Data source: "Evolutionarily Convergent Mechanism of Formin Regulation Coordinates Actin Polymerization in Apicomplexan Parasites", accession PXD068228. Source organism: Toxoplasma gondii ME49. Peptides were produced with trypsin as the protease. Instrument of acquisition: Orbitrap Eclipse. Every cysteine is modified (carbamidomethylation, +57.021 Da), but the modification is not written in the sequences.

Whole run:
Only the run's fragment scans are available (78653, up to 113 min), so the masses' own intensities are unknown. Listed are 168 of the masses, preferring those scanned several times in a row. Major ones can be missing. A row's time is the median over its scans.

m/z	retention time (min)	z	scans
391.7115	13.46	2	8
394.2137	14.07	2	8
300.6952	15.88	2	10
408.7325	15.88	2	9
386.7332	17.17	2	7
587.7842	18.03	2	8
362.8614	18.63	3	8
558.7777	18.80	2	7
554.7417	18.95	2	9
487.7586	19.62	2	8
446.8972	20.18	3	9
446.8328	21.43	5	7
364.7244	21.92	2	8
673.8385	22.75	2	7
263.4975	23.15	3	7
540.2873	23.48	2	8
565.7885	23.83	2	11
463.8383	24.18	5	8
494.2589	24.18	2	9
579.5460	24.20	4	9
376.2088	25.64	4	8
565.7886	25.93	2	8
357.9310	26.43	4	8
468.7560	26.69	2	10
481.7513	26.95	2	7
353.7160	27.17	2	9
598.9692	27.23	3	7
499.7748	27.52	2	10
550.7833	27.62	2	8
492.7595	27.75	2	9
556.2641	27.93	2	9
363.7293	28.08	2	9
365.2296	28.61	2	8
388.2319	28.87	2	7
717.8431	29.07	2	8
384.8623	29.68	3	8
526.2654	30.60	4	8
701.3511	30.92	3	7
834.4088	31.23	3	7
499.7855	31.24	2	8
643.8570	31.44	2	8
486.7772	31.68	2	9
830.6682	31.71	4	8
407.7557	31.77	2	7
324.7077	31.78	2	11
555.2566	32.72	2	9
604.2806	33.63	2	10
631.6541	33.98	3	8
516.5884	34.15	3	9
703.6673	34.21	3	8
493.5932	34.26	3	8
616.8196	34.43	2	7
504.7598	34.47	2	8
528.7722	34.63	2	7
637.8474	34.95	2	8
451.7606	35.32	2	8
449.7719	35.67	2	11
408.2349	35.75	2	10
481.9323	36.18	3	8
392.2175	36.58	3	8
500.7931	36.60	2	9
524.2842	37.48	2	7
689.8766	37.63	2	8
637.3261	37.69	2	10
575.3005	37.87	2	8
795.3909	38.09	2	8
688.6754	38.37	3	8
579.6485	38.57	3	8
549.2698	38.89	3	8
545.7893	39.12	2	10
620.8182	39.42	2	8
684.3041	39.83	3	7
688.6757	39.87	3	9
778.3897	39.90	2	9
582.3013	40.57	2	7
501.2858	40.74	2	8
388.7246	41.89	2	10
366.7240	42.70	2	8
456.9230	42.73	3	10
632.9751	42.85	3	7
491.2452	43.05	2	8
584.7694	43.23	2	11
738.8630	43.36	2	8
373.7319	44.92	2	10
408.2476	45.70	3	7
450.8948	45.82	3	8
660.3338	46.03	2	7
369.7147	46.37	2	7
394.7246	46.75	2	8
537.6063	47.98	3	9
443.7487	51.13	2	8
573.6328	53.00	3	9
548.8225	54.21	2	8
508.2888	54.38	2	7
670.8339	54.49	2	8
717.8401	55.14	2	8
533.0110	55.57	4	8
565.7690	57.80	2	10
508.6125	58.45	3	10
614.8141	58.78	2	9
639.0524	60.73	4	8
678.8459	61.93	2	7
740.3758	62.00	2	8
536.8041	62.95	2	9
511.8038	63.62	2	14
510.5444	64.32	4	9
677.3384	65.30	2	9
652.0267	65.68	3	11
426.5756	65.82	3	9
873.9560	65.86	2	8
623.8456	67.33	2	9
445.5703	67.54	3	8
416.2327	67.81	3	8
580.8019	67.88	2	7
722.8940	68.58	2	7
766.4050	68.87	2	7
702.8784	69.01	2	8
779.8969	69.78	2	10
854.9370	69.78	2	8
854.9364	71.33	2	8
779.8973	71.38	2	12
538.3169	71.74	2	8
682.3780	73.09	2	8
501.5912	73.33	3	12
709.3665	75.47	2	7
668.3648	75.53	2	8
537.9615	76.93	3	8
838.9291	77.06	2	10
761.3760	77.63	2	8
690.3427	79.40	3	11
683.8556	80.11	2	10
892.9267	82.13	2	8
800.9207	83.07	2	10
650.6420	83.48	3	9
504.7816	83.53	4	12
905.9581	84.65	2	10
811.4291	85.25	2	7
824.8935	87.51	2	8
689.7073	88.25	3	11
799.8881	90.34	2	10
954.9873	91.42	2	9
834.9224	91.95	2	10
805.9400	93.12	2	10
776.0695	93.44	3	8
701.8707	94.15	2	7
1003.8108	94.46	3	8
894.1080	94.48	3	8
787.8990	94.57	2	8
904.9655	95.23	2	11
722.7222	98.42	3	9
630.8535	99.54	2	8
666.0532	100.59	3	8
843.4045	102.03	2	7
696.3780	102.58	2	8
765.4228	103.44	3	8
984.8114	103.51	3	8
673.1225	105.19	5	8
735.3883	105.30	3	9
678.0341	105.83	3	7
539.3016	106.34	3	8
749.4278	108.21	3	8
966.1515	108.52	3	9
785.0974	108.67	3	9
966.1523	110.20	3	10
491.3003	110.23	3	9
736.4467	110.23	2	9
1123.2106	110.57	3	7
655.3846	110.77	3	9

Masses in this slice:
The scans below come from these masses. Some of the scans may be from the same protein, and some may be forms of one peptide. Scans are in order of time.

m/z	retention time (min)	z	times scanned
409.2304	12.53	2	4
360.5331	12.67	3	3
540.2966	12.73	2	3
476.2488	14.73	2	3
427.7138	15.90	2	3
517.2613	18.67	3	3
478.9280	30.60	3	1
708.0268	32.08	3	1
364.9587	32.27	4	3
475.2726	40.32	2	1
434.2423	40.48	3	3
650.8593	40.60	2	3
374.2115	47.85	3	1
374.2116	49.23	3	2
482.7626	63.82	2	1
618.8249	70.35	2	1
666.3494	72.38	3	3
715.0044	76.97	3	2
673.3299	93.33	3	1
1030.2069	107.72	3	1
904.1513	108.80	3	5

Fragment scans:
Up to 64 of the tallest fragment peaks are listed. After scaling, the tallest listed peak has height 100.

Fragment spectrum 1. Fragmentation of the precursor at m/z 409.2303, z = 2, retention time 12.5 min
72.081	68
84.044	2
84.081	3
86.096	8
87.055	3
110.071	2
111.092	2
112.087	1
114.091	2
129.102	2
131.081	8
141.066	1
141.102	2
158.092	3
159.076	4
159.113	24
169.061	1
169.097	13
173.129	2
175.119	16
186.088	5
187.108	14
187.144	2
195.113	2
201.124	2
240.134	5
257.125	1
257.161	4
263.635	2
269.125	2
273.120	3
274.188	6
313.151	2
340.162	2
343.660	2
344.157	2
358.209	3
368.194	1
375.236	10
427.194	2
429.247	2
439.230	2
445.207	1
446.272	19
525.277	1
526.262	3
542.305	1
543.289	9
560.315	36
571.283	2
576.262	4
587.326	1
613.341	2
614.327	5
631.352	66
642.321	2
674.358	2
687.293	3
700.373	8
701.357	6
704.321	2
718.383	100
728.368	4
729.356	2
First choice: VSANATVR - confident, 99%
Ion assignments: 175.119 [y1], 274.188 [y2], 375.236 [y3], 446.272 [y4], 560.315 [y5], 631.352 [y6], 718.383 [y7], 187.108 [b2], 158.092 [y1-NH3], 257.161 [y2-NH3], 358.209 [y3-NH3], 429.247 [y4-NH3], 542.305 [y5-H2O], 543.289 [y5-NH3], 613.341 [y6-H2O], 614.327 [y6-NH3], 700.373 [y7-H2O], 701.357 [y7-NH3], 169.097 [b2-H2O], 240.134 [b3-H2O], 526.262 [b6-H2O], 159.113 [a2], 131.081 [int SA-CO], 141.066 [int SA-H2O], 159.076 [int SA], 173.129 [int TV-CO], 186.088 [int AN], 201.124 [int TV], 257.125 [int ANA], 273.120 [int SAN], 344.157 [int SANA], 72.081 [immonium V], 87.055 [immonium N], 112.087 [immonium R-NH3]

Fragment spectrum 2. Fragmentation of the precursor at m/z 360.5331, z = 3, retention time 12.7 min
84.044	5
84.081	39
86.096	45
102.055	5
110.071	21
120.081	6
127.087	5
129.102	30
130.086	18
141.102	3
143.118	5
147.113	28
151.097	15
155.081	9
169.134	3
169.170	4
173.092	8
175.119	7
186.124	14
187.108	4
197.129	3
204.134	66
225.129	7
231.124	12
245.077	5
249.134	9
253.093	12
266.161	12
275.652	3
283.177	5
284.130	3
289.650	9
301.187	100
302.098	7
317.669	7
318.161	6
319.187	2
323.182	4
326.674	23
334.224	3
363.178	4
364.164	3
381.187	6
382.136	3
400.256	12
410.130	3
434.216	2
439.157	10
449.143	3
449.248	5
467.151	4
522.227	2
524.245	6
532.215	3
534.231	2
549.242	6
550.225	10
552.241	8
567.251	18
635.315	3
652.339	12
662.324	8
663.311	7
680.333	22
First choice: KHDEGIVPGK - confident, 99%
Ion assignments: 147.113 [y1], 204.134 [y2], 301.187 [y3], 151.097 [y3^2+], 400.256 [y4], 266.161 [b2], 381.187 [b3], 567.251 [b5], 284.130 [b5^2+], 680.333 [b6], 129.102 [y1-H2O], 130.086 [y1-NH3], 186.124 [y2-H2O], 187.108 [y2-NH3], 283.177 [y3-H2O], 249.134 [b2-NH3], 363.178 [b3-H2O], 364.164 [b3-NH3], 549.242 [b5-H2O], 550.225 [b5-NH3], 662.324 [b6-H2O], 663.311 [b6-NH3], 652.339 [a6], 127.087 [int PG-CO], 155.081 [int PG], 169.134 [int VP-CO], 197.129 [int VP], 245.077 [int DE], 253.093 [int HD], 302.098 [int DEG], 382.136 [int HDE], 439.157 [int HDEG], 84.044 [immonium E-H2O], 84.081 [immonium K-NH3], 86.096 [immonium L/I], 102.055 [immonium E], 110.071 [immonium H]

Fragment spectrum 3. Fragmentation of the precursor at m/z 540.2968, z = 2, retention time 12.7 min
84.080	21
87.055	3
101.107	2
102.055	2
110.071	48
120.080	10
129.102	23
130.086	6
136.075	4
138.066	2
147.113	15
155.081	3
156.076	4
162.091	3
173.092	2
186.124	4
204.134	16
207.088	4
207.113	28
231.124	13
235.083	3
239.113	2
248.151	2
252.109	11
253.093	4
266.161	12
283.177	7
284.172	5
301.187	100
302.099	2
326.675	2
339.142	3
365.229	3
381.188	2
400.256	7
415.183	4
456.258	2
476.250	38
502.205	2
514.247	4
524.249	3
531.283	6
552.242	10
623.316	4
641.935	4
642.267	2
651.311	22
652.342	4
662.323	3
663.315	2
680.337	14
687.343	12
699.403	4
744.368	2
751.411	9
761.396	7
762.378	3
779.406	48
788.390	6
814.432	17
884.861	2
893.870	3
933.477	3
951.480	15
The same neutral mass as scan 2, in a different charge state and at about the same time. The peaks in common include scan 2's b2, b3, b6, y1, y2, y3 and y4.
First choice: KHDEGIVPGK - confident, 99%
Ion assignments: 147.113 [y1], 204.134 [y2], 301.187 [y3], 400.256 [y4], 699.403 [y7], 814.432 [y8], 476.250 [y9^2+], 266.161 [b2], 381.188 [b3], 680.337 [b6], 779.406 [b7], 933.477 [b9], 129.102 [y1-H2O], 130.086 [y1-NH3], 186.124 [y2-H2O], 283.177 [y3-H2O], 248.151 [b2-H2O], 662.323 [b6-H2O], 663.315 [b6-NH3], 761.396 [b7-H2O], 762.378 [b7-NH3], 101.107 [a1], 652.342 [a6], 751.411 [a7], 155.081 [int PG], 253.093 [int HD], 302.099 [int DEG], 415.183 [int DEGI], 84.080 [immonium K-NH3], 102.055 [immonium E], 110.071 [immonium H]

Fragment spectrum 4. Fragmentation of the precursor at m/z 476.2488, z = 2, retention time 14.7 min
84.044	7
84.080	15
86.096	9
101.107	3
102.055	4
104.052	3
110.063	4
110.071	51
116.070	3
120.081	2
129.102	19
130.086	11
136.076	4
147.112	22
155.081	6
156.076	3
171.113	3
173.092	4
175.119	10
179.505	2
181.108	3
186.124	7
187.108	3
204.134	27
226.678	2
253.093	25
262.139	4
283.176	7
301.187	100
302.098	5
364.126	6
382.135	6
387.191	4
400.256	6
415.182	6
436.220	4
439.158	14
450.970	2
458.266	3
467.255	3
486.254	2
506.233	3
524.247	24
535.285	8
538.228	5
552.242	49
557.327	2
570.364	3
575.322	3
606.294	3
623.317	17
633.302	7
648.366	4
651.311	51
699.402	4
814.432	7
Relative to scan 2, this peptide measures about 128.09 Da lighter. Shared peaks include scan 2's y1, y2, y3 and y4. Moved by the same mass: that scan's b3 to 253.093 (b2 here), b5 to 439.158 (b4 here), b6 to 552.242 (b5 here).
First choice: HDEGIVPGK - confident, 99%
Ion assignments: 147.112 [y1], 204.134 [y2], 301.187 [y3], 400.256 [y4], 570.364 [y6], 699.402 [y7], 814.432 [y8], 253.093 [b2], 382.135 [b3], 439.158 [b4], 552.242 [b5], 651.311 [b6], 129.102 [y1-H2O], 130.086 [y1-NH3], 186.124 [y2-H2O], 187.108 [y2-NH3], 283.176 [y3-H2O], 364.126 [b3-H2O], 633.302 [b6-H2O], 524.247 [a5], 623.317 [a6], 155.081 [int PG], 171.113 [int GI], 302.098 [int DEG], 415.182 [int DEGI], 84.044 [immonium E-H2O], 84.080 [immonium K-NH3], 86.096 [immonium L/I], 101.107 [immonium K], 102.055 [immonium E], 110.071 [immonium H]

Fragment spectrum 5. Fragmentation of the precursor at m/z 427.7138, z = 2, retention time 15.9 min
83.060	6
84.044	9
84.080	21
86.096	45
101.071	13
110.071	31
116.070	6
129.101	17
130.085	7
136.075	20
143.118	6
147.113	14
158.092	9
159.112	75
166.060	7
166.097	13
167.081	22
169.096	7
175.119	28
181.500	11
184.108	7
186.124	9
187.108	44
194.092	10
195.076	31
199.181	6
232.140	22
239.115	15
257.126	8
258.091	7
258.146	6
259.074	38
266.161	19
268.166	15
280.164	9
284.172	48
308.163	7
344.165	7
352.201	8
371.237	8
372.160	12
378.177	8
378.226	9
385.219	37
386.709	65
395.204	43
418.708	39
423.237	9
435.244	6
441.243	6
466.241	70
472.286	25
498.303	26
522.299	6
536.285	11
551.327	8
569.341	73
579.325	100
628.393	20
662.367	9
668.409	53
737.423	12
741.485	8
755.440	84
First choice: QM[Oxidation]LAYGR - confident, 99%
Ion assignments: 175.119 [y1], 232.140 [y2], 395.204 [y3], 466.241 [y4], 579.325 [y5], 158.092 [y1-NH3], 378.177 [y3-NH3], 662.367 [y6-CH4SO], 258.091 [b2-H2O], 259.074 [b2-NH3], 372.160 [b3-NH3], 101.071 [a1], 418.708 [precursor-H2O^2+], 84.044 [immonium Q-NH3], 86.096 [immonium L/I], 136.075 [immonium Y]
Probable second peptide in the scan: VSVALTHK (2+), giving 147.113 [y1], 187.108 [b2], 284.172 [y2], 385.219 [y3], 498.303 [y4], 569.341 [y5], 668.409 [y6], 755.440 [y7]

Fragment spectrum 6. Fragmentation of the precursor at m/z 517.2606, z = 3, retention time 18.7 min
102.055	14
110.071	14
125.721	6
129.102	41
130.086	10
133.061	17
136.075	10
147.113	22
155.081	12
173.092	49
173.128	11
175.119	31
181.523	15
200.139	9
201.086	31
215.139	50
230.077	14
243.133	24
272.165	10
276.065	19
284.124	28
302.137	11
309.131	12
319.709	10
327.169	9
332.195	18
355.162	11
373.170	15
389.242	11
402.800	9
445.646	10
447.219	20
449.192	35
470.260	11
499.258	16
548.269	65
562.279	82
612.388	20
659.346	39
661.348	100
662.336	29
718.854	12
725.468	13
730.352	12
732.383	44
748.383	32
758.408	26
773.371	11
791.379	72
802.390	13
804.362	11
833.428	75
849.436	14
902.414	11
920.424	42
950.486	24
First choice: INDKETTSLTDNAK - confident, 99%
Ion assignments: 147.113 [y1], 332.195 [y3], 447.219 [y4], 548.269 [y5], 661.348 [y6], 748.383 [y7], 849.436 [y8], 950.486 [y9], 718.854 [y13^2+], 802.390 [b7], 129.102 [y1-H2O], 130.086 [y1-NH3], 200.139 [a2], 355.162 [int DKE-H2O], 373.170 [int DKE], 102.055 [immonium E]

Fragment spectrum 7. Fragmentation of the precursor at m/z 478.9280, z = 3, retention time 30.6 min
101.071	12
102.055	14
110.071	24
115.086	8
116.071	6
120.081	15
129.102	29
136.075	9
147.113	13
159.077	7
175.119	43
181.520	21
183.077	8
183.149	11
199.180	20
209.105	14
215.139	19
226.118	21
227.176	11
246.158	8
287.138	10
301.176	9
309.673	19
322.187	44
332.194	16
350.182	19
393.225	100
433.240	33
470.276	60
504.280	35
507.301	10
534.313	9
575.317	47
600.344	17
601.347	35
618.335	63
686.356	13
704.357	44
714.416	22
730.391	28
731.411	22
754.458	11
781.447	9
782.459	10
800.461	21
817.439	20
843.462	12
First choice: AHLAPQLEAATGQK - confident, 99%
Ion assignments: 147.113 [y1], 332.194 [y3], 433.240 [y4], 504.280 [y5], 575.317 [y6], 704.357 [y7], 817.439 [y8], 209.105 [b2], 322.187 [b3], 393.225 [b4], 618.335 [b6], 309.673 [b6^2+], 731.411 [b7], 129.102 [y1-H2O], 686.356 [y7-H2O], 159.077 [int TG], 226.118 [int PQ], 101.071 [immonium Q], 102.055 [immonium E], 110.071 [immonium H]

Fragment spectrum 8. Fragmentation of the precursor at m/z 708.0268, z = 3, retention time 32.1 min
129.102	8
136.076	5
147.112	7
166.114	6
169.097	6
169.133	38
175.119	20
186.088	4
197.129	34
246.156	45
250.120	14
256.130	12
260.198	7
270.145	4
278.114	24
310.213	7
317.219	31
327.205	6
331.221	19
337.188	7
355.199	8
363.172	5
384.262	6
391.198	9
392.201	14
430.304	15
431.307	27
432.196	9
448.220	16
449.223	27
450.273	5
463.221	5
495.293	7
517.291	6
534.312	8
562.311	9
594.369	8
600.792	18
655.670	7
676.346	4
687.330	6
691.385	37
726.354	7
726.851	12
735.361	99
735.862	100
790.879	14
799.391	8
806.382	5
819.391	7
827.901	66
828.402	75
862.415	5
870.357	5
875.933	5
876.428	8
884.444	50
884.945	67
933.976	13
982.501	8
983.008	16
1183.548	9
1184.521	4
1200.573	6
First choice: SAPVLGQPATPQGGASEAGDRR - probable, 90%
Ion assignments: 175.119 [y1], 331.221 [y2], 166.114 [y2^2+], 1200.573 [y12], 600.792 [y12^2+], 735.361 [y15^2+], 799.391 [y16^2+], 827.901 [y17^2+], 884.444 [y18^2+], 933.976 [y19^2+], 982.501 [y20^2+], 256.130 [b3], 355.199 [b4], 1183.548 [y12-NH3], 726.354 [y15-H2O^2+], 726.851 [y15-NH3^2+], 790.879 [y16-NH3^2+], 819.391 [y17-NH3^2+], 875.933 [y18-NH3^2+], 337.188 [b4-H2O], 450.273 [b5-H2O], 327.205 [a4], 186.088 [int GGA], 270.145 [int PAT], 310.213 [int PVL], 495.293 [int PVLGQ], 735.862 [y15^2+ M+1], 828.402 [y17^2+ M+1], 876.428 [y18-NH3^2+ M+1], 884.945 [y18^2+ M+1], 983.008 [y20^2+ M+1]

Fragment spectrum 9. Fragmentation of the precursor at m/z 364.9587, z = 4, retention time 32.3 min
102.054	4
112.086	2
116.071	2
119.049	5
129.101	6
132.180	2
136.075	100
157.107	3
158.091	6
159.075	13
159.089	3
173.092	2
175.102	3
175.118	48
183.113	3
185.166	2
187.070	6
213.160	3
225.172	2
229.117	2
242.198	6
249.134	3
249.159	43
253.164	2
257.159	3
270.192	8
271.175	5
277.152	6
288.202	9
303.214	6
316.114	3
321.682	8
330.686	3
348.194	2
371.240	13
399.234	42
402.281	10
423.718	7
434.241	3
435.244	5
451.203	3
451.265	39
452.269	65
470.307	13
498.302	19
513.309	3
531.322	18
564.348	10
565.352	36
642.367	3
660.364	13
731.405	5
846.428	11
First choice: RLEVIDAEEVKR - confident, 99%
Ion assignments: 175.118 [y1], 303.214 [y2], 402.281 [y3], 531.322 [y4], 660.364 [y5], 330.686 [y5^2+], 731.405 [y6], 846.428 [y7], 423.718 [y7^2+], 434.241 [y11^3+], 270.192 [b2], 399.234 [b3], 498.302 [b4], 157.107 [y1-H2O], 158.091 [y1-NH3], 513.309 [y4-H2O], 257.159 [y4-H2O^2+], 321.682 [y5-H2O^2+], 253.164 [b2-NH3], 242.198 [a2], 371.240 [a3], 470.307 [a4], 316.114 [int DAE], 102.054 [immonium E], 112.086 [immonium R-NH3]

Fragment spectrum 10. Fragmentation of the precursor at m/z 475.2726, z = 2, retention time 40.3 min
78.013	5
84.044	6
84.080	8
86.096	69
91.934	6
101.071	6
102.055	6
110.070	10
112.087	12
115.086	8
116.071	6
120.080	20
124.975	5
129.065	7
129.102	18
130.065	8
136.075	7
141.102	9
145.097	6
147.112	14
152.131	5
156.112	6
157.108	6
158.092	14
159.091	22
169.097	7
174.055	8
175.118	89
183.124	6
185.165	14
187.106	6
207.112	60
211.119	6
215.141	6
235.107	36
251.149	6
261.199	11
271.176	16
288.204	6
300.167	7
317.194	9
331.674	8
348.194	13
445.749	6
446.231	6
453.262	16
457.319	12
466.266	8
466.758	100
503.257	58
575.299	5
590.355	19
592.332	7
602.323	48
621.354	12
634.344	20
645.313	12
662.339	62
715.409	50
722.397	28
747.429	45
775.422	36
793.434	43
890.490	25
First choice: RATFWLR - confident, 99%
Ion assignments: 175.118 [y1], 288.204 [y2], 621.354 [y4], 722.397 [y5], 793.434 [y6], 662.339 [b5], 331.674 [b5^2+], 775.422 [b6], 157.108 [y1-H2O], 158.092 [y1-NH3], 271.176 [y2-NH3], 211.119 [b2-NH3], 645.313 [b5-NH3], 634.344 [a5], 747.429 [a6], 466.266 [precursor-H2O^2+], 466.758 [precursor-NH3^2+], 300.167 [int WL], 86.096 [immonium L/I], 112.087 [immonium R-NH3], 120.080 [immonium F], 159.091 [immonium W]

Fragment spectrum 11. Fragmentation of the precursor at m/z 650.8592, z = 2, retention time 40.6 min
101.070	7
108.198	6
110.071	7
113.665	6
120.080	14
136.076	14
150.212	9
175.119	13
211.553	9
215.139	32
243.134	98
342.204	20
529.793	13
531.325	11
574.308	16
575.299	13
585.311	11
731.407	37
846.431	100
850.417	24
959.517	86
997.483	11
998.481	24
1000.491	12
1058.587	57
Relative to scan 9, this peptide measures about 156.10 Da lighter. Recurring here: scan 9's y1, y4, y6 and y7. Moved by the same mass: scan 9's b3 to 243.134 (b2 here), b4 to 342.204 (b3 here).
First choice: LEVIDAEEVKR - confident, 99%
Ion assignments: 175.119 [y1], 531.325 [y4], 731.407 [y6], 846.431 [y7], 959.517 [y8], 1058.587 [y9], 529.793 [y9^2+], 243.134 [b2], 342.204 [b3], 585.311 [y10-H2O^2+], 215.139 [a2]

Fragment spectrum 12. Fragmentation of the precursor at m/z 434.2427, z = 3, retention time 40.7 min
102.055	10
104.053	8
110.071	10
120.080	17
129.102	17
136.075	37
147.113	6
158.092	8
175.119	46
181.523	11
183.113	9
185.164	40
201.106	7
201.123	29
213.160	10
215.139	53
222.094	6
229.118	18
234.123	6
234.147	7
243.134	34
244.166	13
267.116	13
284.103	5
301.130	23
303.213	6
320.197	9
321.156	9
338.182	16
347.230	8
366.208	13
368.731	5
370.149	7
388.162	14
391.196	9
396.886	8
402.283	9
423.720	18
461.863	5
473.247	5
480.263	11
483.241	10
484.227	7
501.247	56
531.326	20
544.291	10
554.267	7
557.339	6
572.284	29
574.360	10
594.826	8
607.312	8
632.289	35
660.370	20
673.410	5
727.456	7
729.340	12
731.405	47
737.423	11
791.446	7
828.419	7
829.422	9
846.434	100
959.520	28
Same neutral mass as scan 11, at another charge and at about the same time. Recurring here: scan 11's b2, y1, y4, y6, y7 and y8.
First choice: LEVIDAEEVKR - confident, 99%
Ion assignments: 175.119 [y1], 303.213 [y2], 402.283 [y3], 531.326 [y4], 660.370 [y5], 731.405 [y6], 366.208 [y6^2+], 846.434 [y7], 423.720 [y7^2+], 959.520 [y8], 480.263 [y8^2+], 243.134 [b2], 158.092 [y1-NH3], 828.419 [y7-H2O], 215.139 [a2], 185.164 [int VI-CO], 201.123 [int EV-CO], 213.160 [int VI], 229.118 [int EV], 102.055 [immonium E]

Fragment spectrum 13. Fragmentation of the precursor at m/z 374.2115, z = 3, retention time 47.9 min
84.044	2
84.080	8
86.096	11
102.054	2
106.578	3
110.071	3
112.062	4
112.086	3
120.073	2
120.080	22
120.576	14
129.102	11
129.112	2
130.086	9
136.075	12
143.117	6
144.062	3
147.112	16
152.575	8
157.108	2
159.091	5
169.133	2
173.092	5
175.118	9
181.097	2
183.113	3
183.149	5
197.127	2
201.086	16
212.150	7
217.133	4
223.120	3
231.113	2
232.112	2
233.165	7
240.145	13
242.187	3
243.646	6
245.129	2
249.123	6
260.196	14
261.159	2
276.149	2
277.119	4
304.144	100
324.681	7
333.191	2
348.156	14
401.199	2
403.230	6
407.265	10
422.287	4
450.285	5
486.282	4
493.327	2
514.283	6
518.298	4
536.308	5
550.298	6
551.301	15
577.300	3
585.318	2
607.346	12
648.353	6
First choice: RM[Oxidation]PLAEFLK - confident, 99%
Ion assignments: 147.112 [y1], 260.196 [y2], 407.265 [y3], 536.308 [y4], 607.346 [y5], 304.144 [b2], 152.575 [b2^2+], 401.199 [b3], 514.283 [b4], 585.318 [b5], 129.102 [y1-H2O], 130.086 [y1-NH3], 242.187 [y2-H2O], 518.298 [y4-H2O], 240.145 [b2-CH4SO], 144.062 [b2-NH3^2+], 450.285 [b4-CH4SO], 129.112 [a1], 276.149 [a2], 486.282 [a4], 173.092 [int AE-CO], 201.086 [int AE], 233.165 [int FL-CO], 249.123 [int EF-CO], 261.159 [int FL], 277.119 [int EF], 348.156 [int AEF], 84.044 [immonium E-H2O], 84.080 [immonium K-NH3], 86.096 [immonium L/I], 102.054 [immonium E], 112.086 [immonium R-NH3], 120.080 [immonium F]

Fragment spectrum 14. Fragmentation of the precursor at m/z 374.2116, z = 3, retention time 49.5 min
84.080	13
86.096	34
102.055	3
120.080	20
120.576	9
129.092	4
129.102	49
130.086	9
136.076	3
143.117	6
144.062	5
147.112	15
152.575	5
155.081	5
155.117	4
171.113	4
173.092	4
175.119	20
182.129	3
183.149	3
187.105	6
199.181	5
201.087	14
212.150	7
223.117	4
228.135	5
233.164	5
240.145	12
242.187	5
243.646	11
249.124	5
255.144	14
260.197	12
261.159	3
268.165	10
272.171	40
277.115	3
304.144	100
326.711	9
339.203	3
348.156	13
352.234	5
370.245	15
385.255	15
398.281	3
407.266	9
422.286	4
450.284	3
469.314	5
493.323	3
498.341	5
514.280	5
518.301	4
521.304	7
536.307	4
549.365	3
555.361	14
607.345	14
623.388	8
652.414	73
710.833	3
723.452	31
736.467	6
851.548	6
Same precursor as scan 13, but 2 min later. The peaks in common include that scan's b2, b2^2+, b4, y1, y2, y3, y4 and y5.
First choice: RM[Oxidation]PLAEFLK - confident, 99%
Ion assignments: 147.112 [y1], 260.197 [y2], 407.266 [y3], 536.307 [y4], 607.345 [y5], 304.144 [b2], 152.575 [b2^2+], 514.280 [b4], 129.102 [y1-H2O], 130.086 [y1-NH3], 242.187 [y2-H2O], 518.301 [y4-H2O], 240.145 [b2-CH4SO], 144.062 [b2-NH3^2+], 450.284 [b4-CH4SO], 348.156 [int AEF], 84.080 [immonium K-NH3], 86.096 [immonium L/I], 102.055 [immonium E], 120.080 [immonium F]

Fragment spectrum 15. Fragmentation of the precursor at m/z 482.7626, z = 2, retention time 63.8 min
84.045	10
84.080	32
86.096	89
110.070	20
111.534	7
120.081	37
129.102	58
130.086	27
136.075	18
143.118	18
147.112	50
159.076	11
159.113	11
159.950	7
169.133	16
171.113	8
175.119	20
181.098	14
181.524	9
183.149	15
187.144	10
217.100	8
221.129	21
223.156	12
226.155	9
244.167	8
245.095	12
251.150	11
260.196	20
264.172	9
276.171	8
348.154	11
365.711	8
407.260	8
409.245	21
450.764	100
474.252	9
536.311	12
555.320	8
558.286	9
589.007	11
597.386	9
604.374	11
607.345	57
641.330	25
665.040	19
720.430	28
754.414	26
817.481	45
Compared with scan 13, the neutral mass is about 156.10 Da lighter. Recurring here: that scan's y1, y2, y3, y4 and y5. Shifted by that mass: that scan's b3 to 245.095 (b2 here).
First choice: M[Oxidation]PLAEFLK - confident, 99%
Ion assignments: 147.112 [y1], 260.196 [y2], 407.260 [y3], 536.311 [y4], 607.345 [y5], 720.430 [y6], 817.481 [y7], 409.245 [y7^2+], 245.095 [b2], 129.102 [y1-H2O], 130.086 [y1-NH3], 181.098 [b2-CH4SO], 641.330 [b6-CH4SO], 754.414 [b7-CH4SO], 217.100 [a2], 450.764 [precursor-CH4SO^2+], 474.252 [precursor-NH3^2+], 348.154 [int AEF], 84.045 [immonium E-H2O], 84.080 [immonium K-NH3], 86.096 [immonium L/I], 120.081 [immonium F]

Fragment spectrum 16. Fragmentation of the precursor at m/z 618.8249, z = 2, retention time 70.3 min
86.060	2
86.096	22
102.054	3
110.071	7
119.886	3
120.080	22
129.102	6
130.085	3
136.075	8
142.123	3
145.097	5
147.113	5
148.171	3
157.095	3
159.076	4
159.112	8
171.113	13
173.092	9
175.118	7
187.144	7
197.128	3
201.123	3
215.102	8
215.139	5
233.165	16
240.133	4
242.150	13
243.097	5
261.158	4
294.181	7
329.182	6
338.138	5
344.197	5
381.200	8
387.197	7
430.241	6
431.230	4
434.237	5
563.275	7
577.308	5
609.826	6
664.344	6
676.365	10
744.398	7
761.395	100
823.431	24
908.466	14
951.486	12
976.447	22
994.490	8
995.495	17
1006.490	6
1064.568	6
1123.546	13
First choice: LGASFPSFSAPR - confident, 99%
Ion assignments: 175.118 [y1], 430.241 [y4], 577.308 [y5], 664.344 [y6], 761.395 [y7], 381.200 [y7^2+], 908.466 [y8], 995.495 [y9], 1123.546 [y11], 171.113 [b2], 242.150 [b3], 329.182 [b4], 159.076 [int AS], 86.096 [immonium L/I], 120.080 [immonium F]

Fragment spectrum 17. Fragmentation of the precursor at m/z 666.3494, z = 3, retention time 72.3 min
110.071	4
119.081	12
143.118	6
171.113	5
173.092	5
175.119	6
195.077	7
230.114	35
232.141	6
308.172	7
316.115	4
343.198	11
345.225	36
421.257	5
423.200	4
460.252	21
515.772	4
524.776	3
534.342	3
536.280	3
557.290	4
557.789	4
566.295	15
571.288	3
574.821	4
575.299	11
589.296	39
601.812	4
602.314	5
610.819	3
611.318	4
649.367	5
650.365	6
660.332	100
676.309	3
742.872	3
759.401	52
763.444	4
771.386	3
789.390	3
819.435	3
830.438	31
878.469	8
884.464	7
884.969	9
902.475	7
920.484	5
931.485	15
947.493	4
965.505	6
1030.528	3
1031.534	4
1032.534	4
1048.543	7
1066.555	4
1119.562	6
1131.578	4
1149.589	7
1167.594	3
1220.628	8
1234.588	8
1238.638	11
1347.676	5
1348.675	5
First choice: TQLLGHLDSTTAVAEDIGR - confident, 99%
Ion assignments: 175.119 [y1], 232.141 [y2], 345.225 [y3], 460.252 [y4], 589.296 [y5], 660.332 [y6], 759.401 [y7], 830.438 [y8], 931.485 [y9], 1032.534 [y10], 1119.562 [y11], 1234.588 [y12], 1347.676 [y13], 742.872 [y14^2+], 771.386 [y15^2+], 884.464 [y17^2+], 230.114 [b2], 343.198 [b3], 650.365 [b6], 763.444 [b7], 878.469 [b8], 965.505 [b9], 1066.555 [b10], 1167.594 [b11], 1238.638 [b12], 571.288 [y5-H2O], 947.493 [b9-H2O], 1048.543 [b10-H2O], 524.776 [b10-H2O^2+], 1149.589 [b11-H2O], 575.299 [b11-H2O^2+], 1220.628 [b12-H2O], 610.819 [b12-H2O^2+], 143.118 [int LG-CO], 171.113 [int LG], 173.092 [int TA], 308.172 [int LGH], 316.115 [int AED], 421.257 [int LLGH], 423.200 [int GHLD], 110.071 [immonium H], 611.318 [b12-H2O^2+ M+1], 884.969 [y17^2+ M+1], 1348.675 [y13 M+1]

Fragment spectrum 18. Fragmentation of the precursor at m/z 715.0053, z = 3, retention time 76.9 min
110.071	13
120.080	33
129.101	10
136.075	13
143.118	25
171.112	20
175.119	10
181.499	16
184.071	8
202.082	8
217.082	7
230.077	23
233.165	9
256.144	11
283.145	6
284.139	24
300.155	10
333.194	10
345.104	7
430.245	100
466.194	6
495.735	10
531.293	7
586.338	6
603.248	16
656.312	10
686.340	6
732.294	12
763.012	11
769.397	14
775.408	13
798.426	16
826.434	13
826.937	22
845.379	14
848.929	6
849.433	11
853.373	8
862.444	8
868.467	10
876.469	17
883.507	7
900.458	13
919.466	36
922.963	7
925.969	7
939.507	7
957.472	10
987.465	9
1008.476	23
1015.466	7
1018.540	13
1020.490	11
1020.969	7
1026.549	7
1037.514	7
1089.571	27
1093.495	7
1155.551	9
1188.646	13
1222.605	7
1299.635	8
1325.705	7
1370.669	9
First choice: NDDM[Oxidation]GPTAHVAVGFEGVPWK - confident, 99%
Ion assignments: 333.194 [y2], 430.245 [y3], 586.338 [y5], 862.444 [y7], 919.466 [y8], 1018.540 [y9], 1089.571 [y10], 1188.646 [y11], 1325.705 [y12], 826.434 [y16^2+], 957.472 [y18^2+], 230.077 [b2], 345.104 [b3], 129.101 [y1-H2O], 202.082 [a2], 110.071 [immonium H], 120.080 [immonium F], 826.937 [y16^2+ M+1]

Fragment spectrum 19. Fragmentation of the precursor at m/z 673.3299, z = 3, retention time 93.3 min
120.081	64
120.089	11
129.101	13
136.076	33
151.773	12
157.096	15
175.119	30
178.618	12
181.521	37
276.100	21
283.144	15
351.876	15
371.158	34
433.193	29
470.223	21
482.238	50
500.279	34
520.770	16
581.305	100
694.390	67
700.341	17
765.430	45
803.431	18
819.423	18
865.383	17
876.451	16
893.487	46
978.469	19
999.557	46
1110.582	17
First choice: SPDAVTFM[Oxidation]LM[Oxidation]QAIVGSYR - confident, 99%
Ion assignments: 175.119 [y1], 482.238 [y4], 581.305 [y5], 694.390 [y6], 765.430 [y7], 893.487 [y8], 520.770 [y9^2+], 371.158 [b4], 470.223 [b5], 865.383 [b8], 978.469 [b9], 876.451 [y8-NH3], 700.341 [b7-H2O], 157.096 [a2], 276.100 [int M[Oxidation]Q], 120.081 [immonium F], 136.076 [immonium Y]

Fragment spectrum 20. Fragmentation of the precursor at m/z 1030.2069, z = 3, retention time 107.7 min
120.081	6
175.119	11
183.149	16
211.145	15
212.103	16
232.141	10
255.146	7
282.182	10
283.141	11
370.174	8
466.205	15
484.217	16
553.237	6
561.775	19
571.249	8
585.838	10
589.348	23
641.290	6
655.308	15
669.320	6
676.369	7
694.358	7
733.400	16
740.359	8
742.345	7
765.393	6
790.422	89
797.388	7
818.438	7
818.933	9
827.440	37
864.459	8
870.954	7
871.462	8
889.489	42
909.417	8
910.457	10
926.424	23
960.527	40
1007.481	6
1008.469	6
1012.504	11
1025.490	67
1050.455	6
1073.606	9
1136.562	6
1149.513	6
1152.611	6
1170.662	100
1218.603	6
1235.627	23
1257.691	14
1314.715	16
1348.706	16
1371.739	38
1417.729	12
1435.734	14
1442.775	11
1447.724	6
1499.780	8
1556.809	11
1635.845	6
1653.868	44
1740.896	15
First choice: VPSSPSNAGLDPLLSPGGAGGSPLAVGGSPLFGR - confident, 99%
Ion assignments: 175.119 [y1], 232.141 [y2], 589.348 [y5], 676.369 [y6], 733.400 [y7], 790.422 [y8], 889.489 [y9], 960.527 [y10], 1073.606 [y11], 1170.662 [y12], 585.838 [y12^2+], 1257.691 [y13], 1314.715 [y14], 1371.739 [y15], 1442.775 [y16], 1499.780 [y17], 1556.809 [y18], 1653.868 [y19], 827.440 [y19^2+], 1740.896 [y20], 870.954 [y20^2+], 669.320 [b7], 740.359 [b8], 797.388 [b9], 910.457 [b10], 1025.490 [b11], 1235.627 [b13], 1348.706 [b14], 1435.734 [b15], 1635.845 [y19-H2O], 818.438 [y19-H2O^2+], 818.933 [y19-NH3^2+], 1007.481 [b11-H2O], 1008.469 [b11-NH3], 1218.603 [b13-NH3], 1417.729 [b15-H2O], 183.149 [int PL-CO], 211.145 [int PL], 212.103 [int PGG], 282.182 [int PLA], 283.141 [int PGGA], 370.174 [int PSNA], 120.081 [immonium F], 871.462 [y20^2+ M+1]

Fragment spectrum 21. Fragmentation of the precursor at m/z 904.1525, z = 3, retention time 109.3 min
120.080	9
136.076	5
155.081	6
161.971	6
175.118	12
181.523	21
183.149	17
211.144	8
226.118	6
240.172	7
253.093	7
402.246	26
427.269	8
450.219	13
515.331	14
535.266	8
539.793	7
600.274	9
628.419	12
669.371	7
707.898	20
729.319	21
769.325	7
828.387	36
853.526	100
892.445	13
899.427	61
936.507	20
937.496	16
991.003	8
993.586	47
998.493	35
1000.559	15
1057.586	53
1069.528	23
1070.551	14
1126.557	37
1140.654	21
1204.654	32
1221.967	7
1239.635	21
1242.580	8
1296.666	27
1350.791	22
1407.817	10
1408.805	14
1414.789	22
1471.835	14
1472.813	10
First choice: YLHDAEVAVAGLGPLFGM[Oxidation]PQLINLR - confident, 99%
Ion assignments: 175.118 [y1], 402.246 [y3], 515.331 [y4], 628.419 [y5], 853.526 [y7], 427.269 [y7^2+], 1000.559 [y8], 1057.586 [y9], 1204.654 [y10], 1414.789 [y12], 707.898 [y12^2+], 1471.835 [y13], 600.274 [b5], 729.319 [b6], 828.387 [b7], 899.427 [b8], 450.219 [b8^2+], 998.493 [b9], 1069.528 [b10], 535.266 [b10^2+], 1126.557 [b11], 1239.635 [b12], 1296.666 [b13], 993.586 [y9-CH4SO], 1140.654 [y10-CH4SO], 1350.791 [y12-CH4SO], 1407.817 [y13-CH4SO], 155.081 [int GP], 183.149 [int PL-CO], 211.144 [int PL], 226.118 [int PQ], 253.093 [int HD], 120.080 [immonium F], 136.076 [immonium Y]

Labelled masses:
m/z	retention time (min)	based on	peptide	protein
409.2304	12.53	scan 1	VSANATVR	Peptidase M16 family potein, putative (A0A125YS93)
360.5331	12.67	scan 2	KHDEGIVPGK	Peptidase M16 family potein, putative (A0A125YS93)
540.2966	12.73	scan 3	KHDEGIVPGK	Peptidase M16 family potein, putative (A0A125YS93)
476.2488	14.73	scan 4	HDEGIVPGK	Peptidase M16 family potein, putative (A0A125YS93)
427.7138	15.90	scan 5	QM[Oxidation]LAYGR	Peptidase M16 family potein, putative (A0A125YS93)
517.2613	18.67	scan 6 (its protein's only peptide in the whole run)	INDKETTSLTDNAK	60S ribosomal protein L7-B, putative (A0A125YXK1) (rests on one peptide)
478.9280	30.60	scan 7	AHLAPQLEAATGQK	Uncharacterized protein (S8GJZ2)
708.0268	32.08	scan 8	SAPVLGQPATPQGGASEAGDRR	Uncharacterized protein (S8GJZ2)
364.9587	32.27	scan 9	RLEVIDAEEVKR	Peptidase M16 family potein, putative (A0A125YS93)
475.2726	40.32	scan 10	RATFWLR	Peptidase M16 family potein, putative (A0A125YS93)
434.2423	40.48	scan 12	LEVIDAEEVKR	Peptidase M16 family potein, putative (A0A125YS93)
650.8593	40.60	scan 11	LEVIDAEEVKR	Peptidase M16 family potein, putative (A0A125YS93)
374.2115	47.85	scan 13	RM[Oxidation]PLAEFLK	Peptidase M16 family potein, putative (A0A125YS93)
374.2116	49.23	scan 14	RM[Oxidation]PLAEFLK	Peptidase M16 family potein, putative (A0A125YS93)
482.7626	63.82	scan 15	M[Oxidation]PLAEFLK	Peptidase M16 family potein, putative (A0A125YS93)
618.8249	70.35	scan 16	LGASFPSFSAPR	Uncharacterized protein (S8GJZ2)
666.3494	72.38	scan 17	TQLLGHLDSTTAVAEDIGR	Peptidase M16 family potein, putative (A0A125YS93)
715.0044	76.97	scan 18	NDDM[Oxidation]GPTAHVAVGFEGVPWK	Peptidase M16 family potein, putative (A0A125YS93)
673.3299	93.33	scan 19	SPDAVTFM[Oxidation]LM[Oxidation]QAIVGSYR	Peptidase M16 family potein, putative (A0A125YS93)
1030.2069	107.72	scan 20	VPSSPSNAGLDPLLSPGGAGGSPLAVGGSPLFGR	Uncharacterized protein (S8GJZ2)
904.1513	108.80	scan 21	YLHDAEVAVAGLGPLFGM[Oxidation]PQLINLR	Peptidase M16 family potein, putative (A0A125YS93)

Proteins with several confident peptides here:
- Scans 1, 2, 3, 4, 5, 9, 10, 11, 12, 13, 14, 15, 17, 18, 19 and 21: 13 peptides of Peptidase M16 family potein, putative (TGME49_236210, A0A125YS93). These scans cover residues 301-356, 426-472 and 477-508 of its 509 residues.
- Scans 7, 8, 16 and 20: 4 peptides of Uncharacterized protein (TGME49_297690, S8GJZ2). These scans cover residues 717-750, 1016-1029, 1448-1459 and 1814-1835 of its 2132 residues.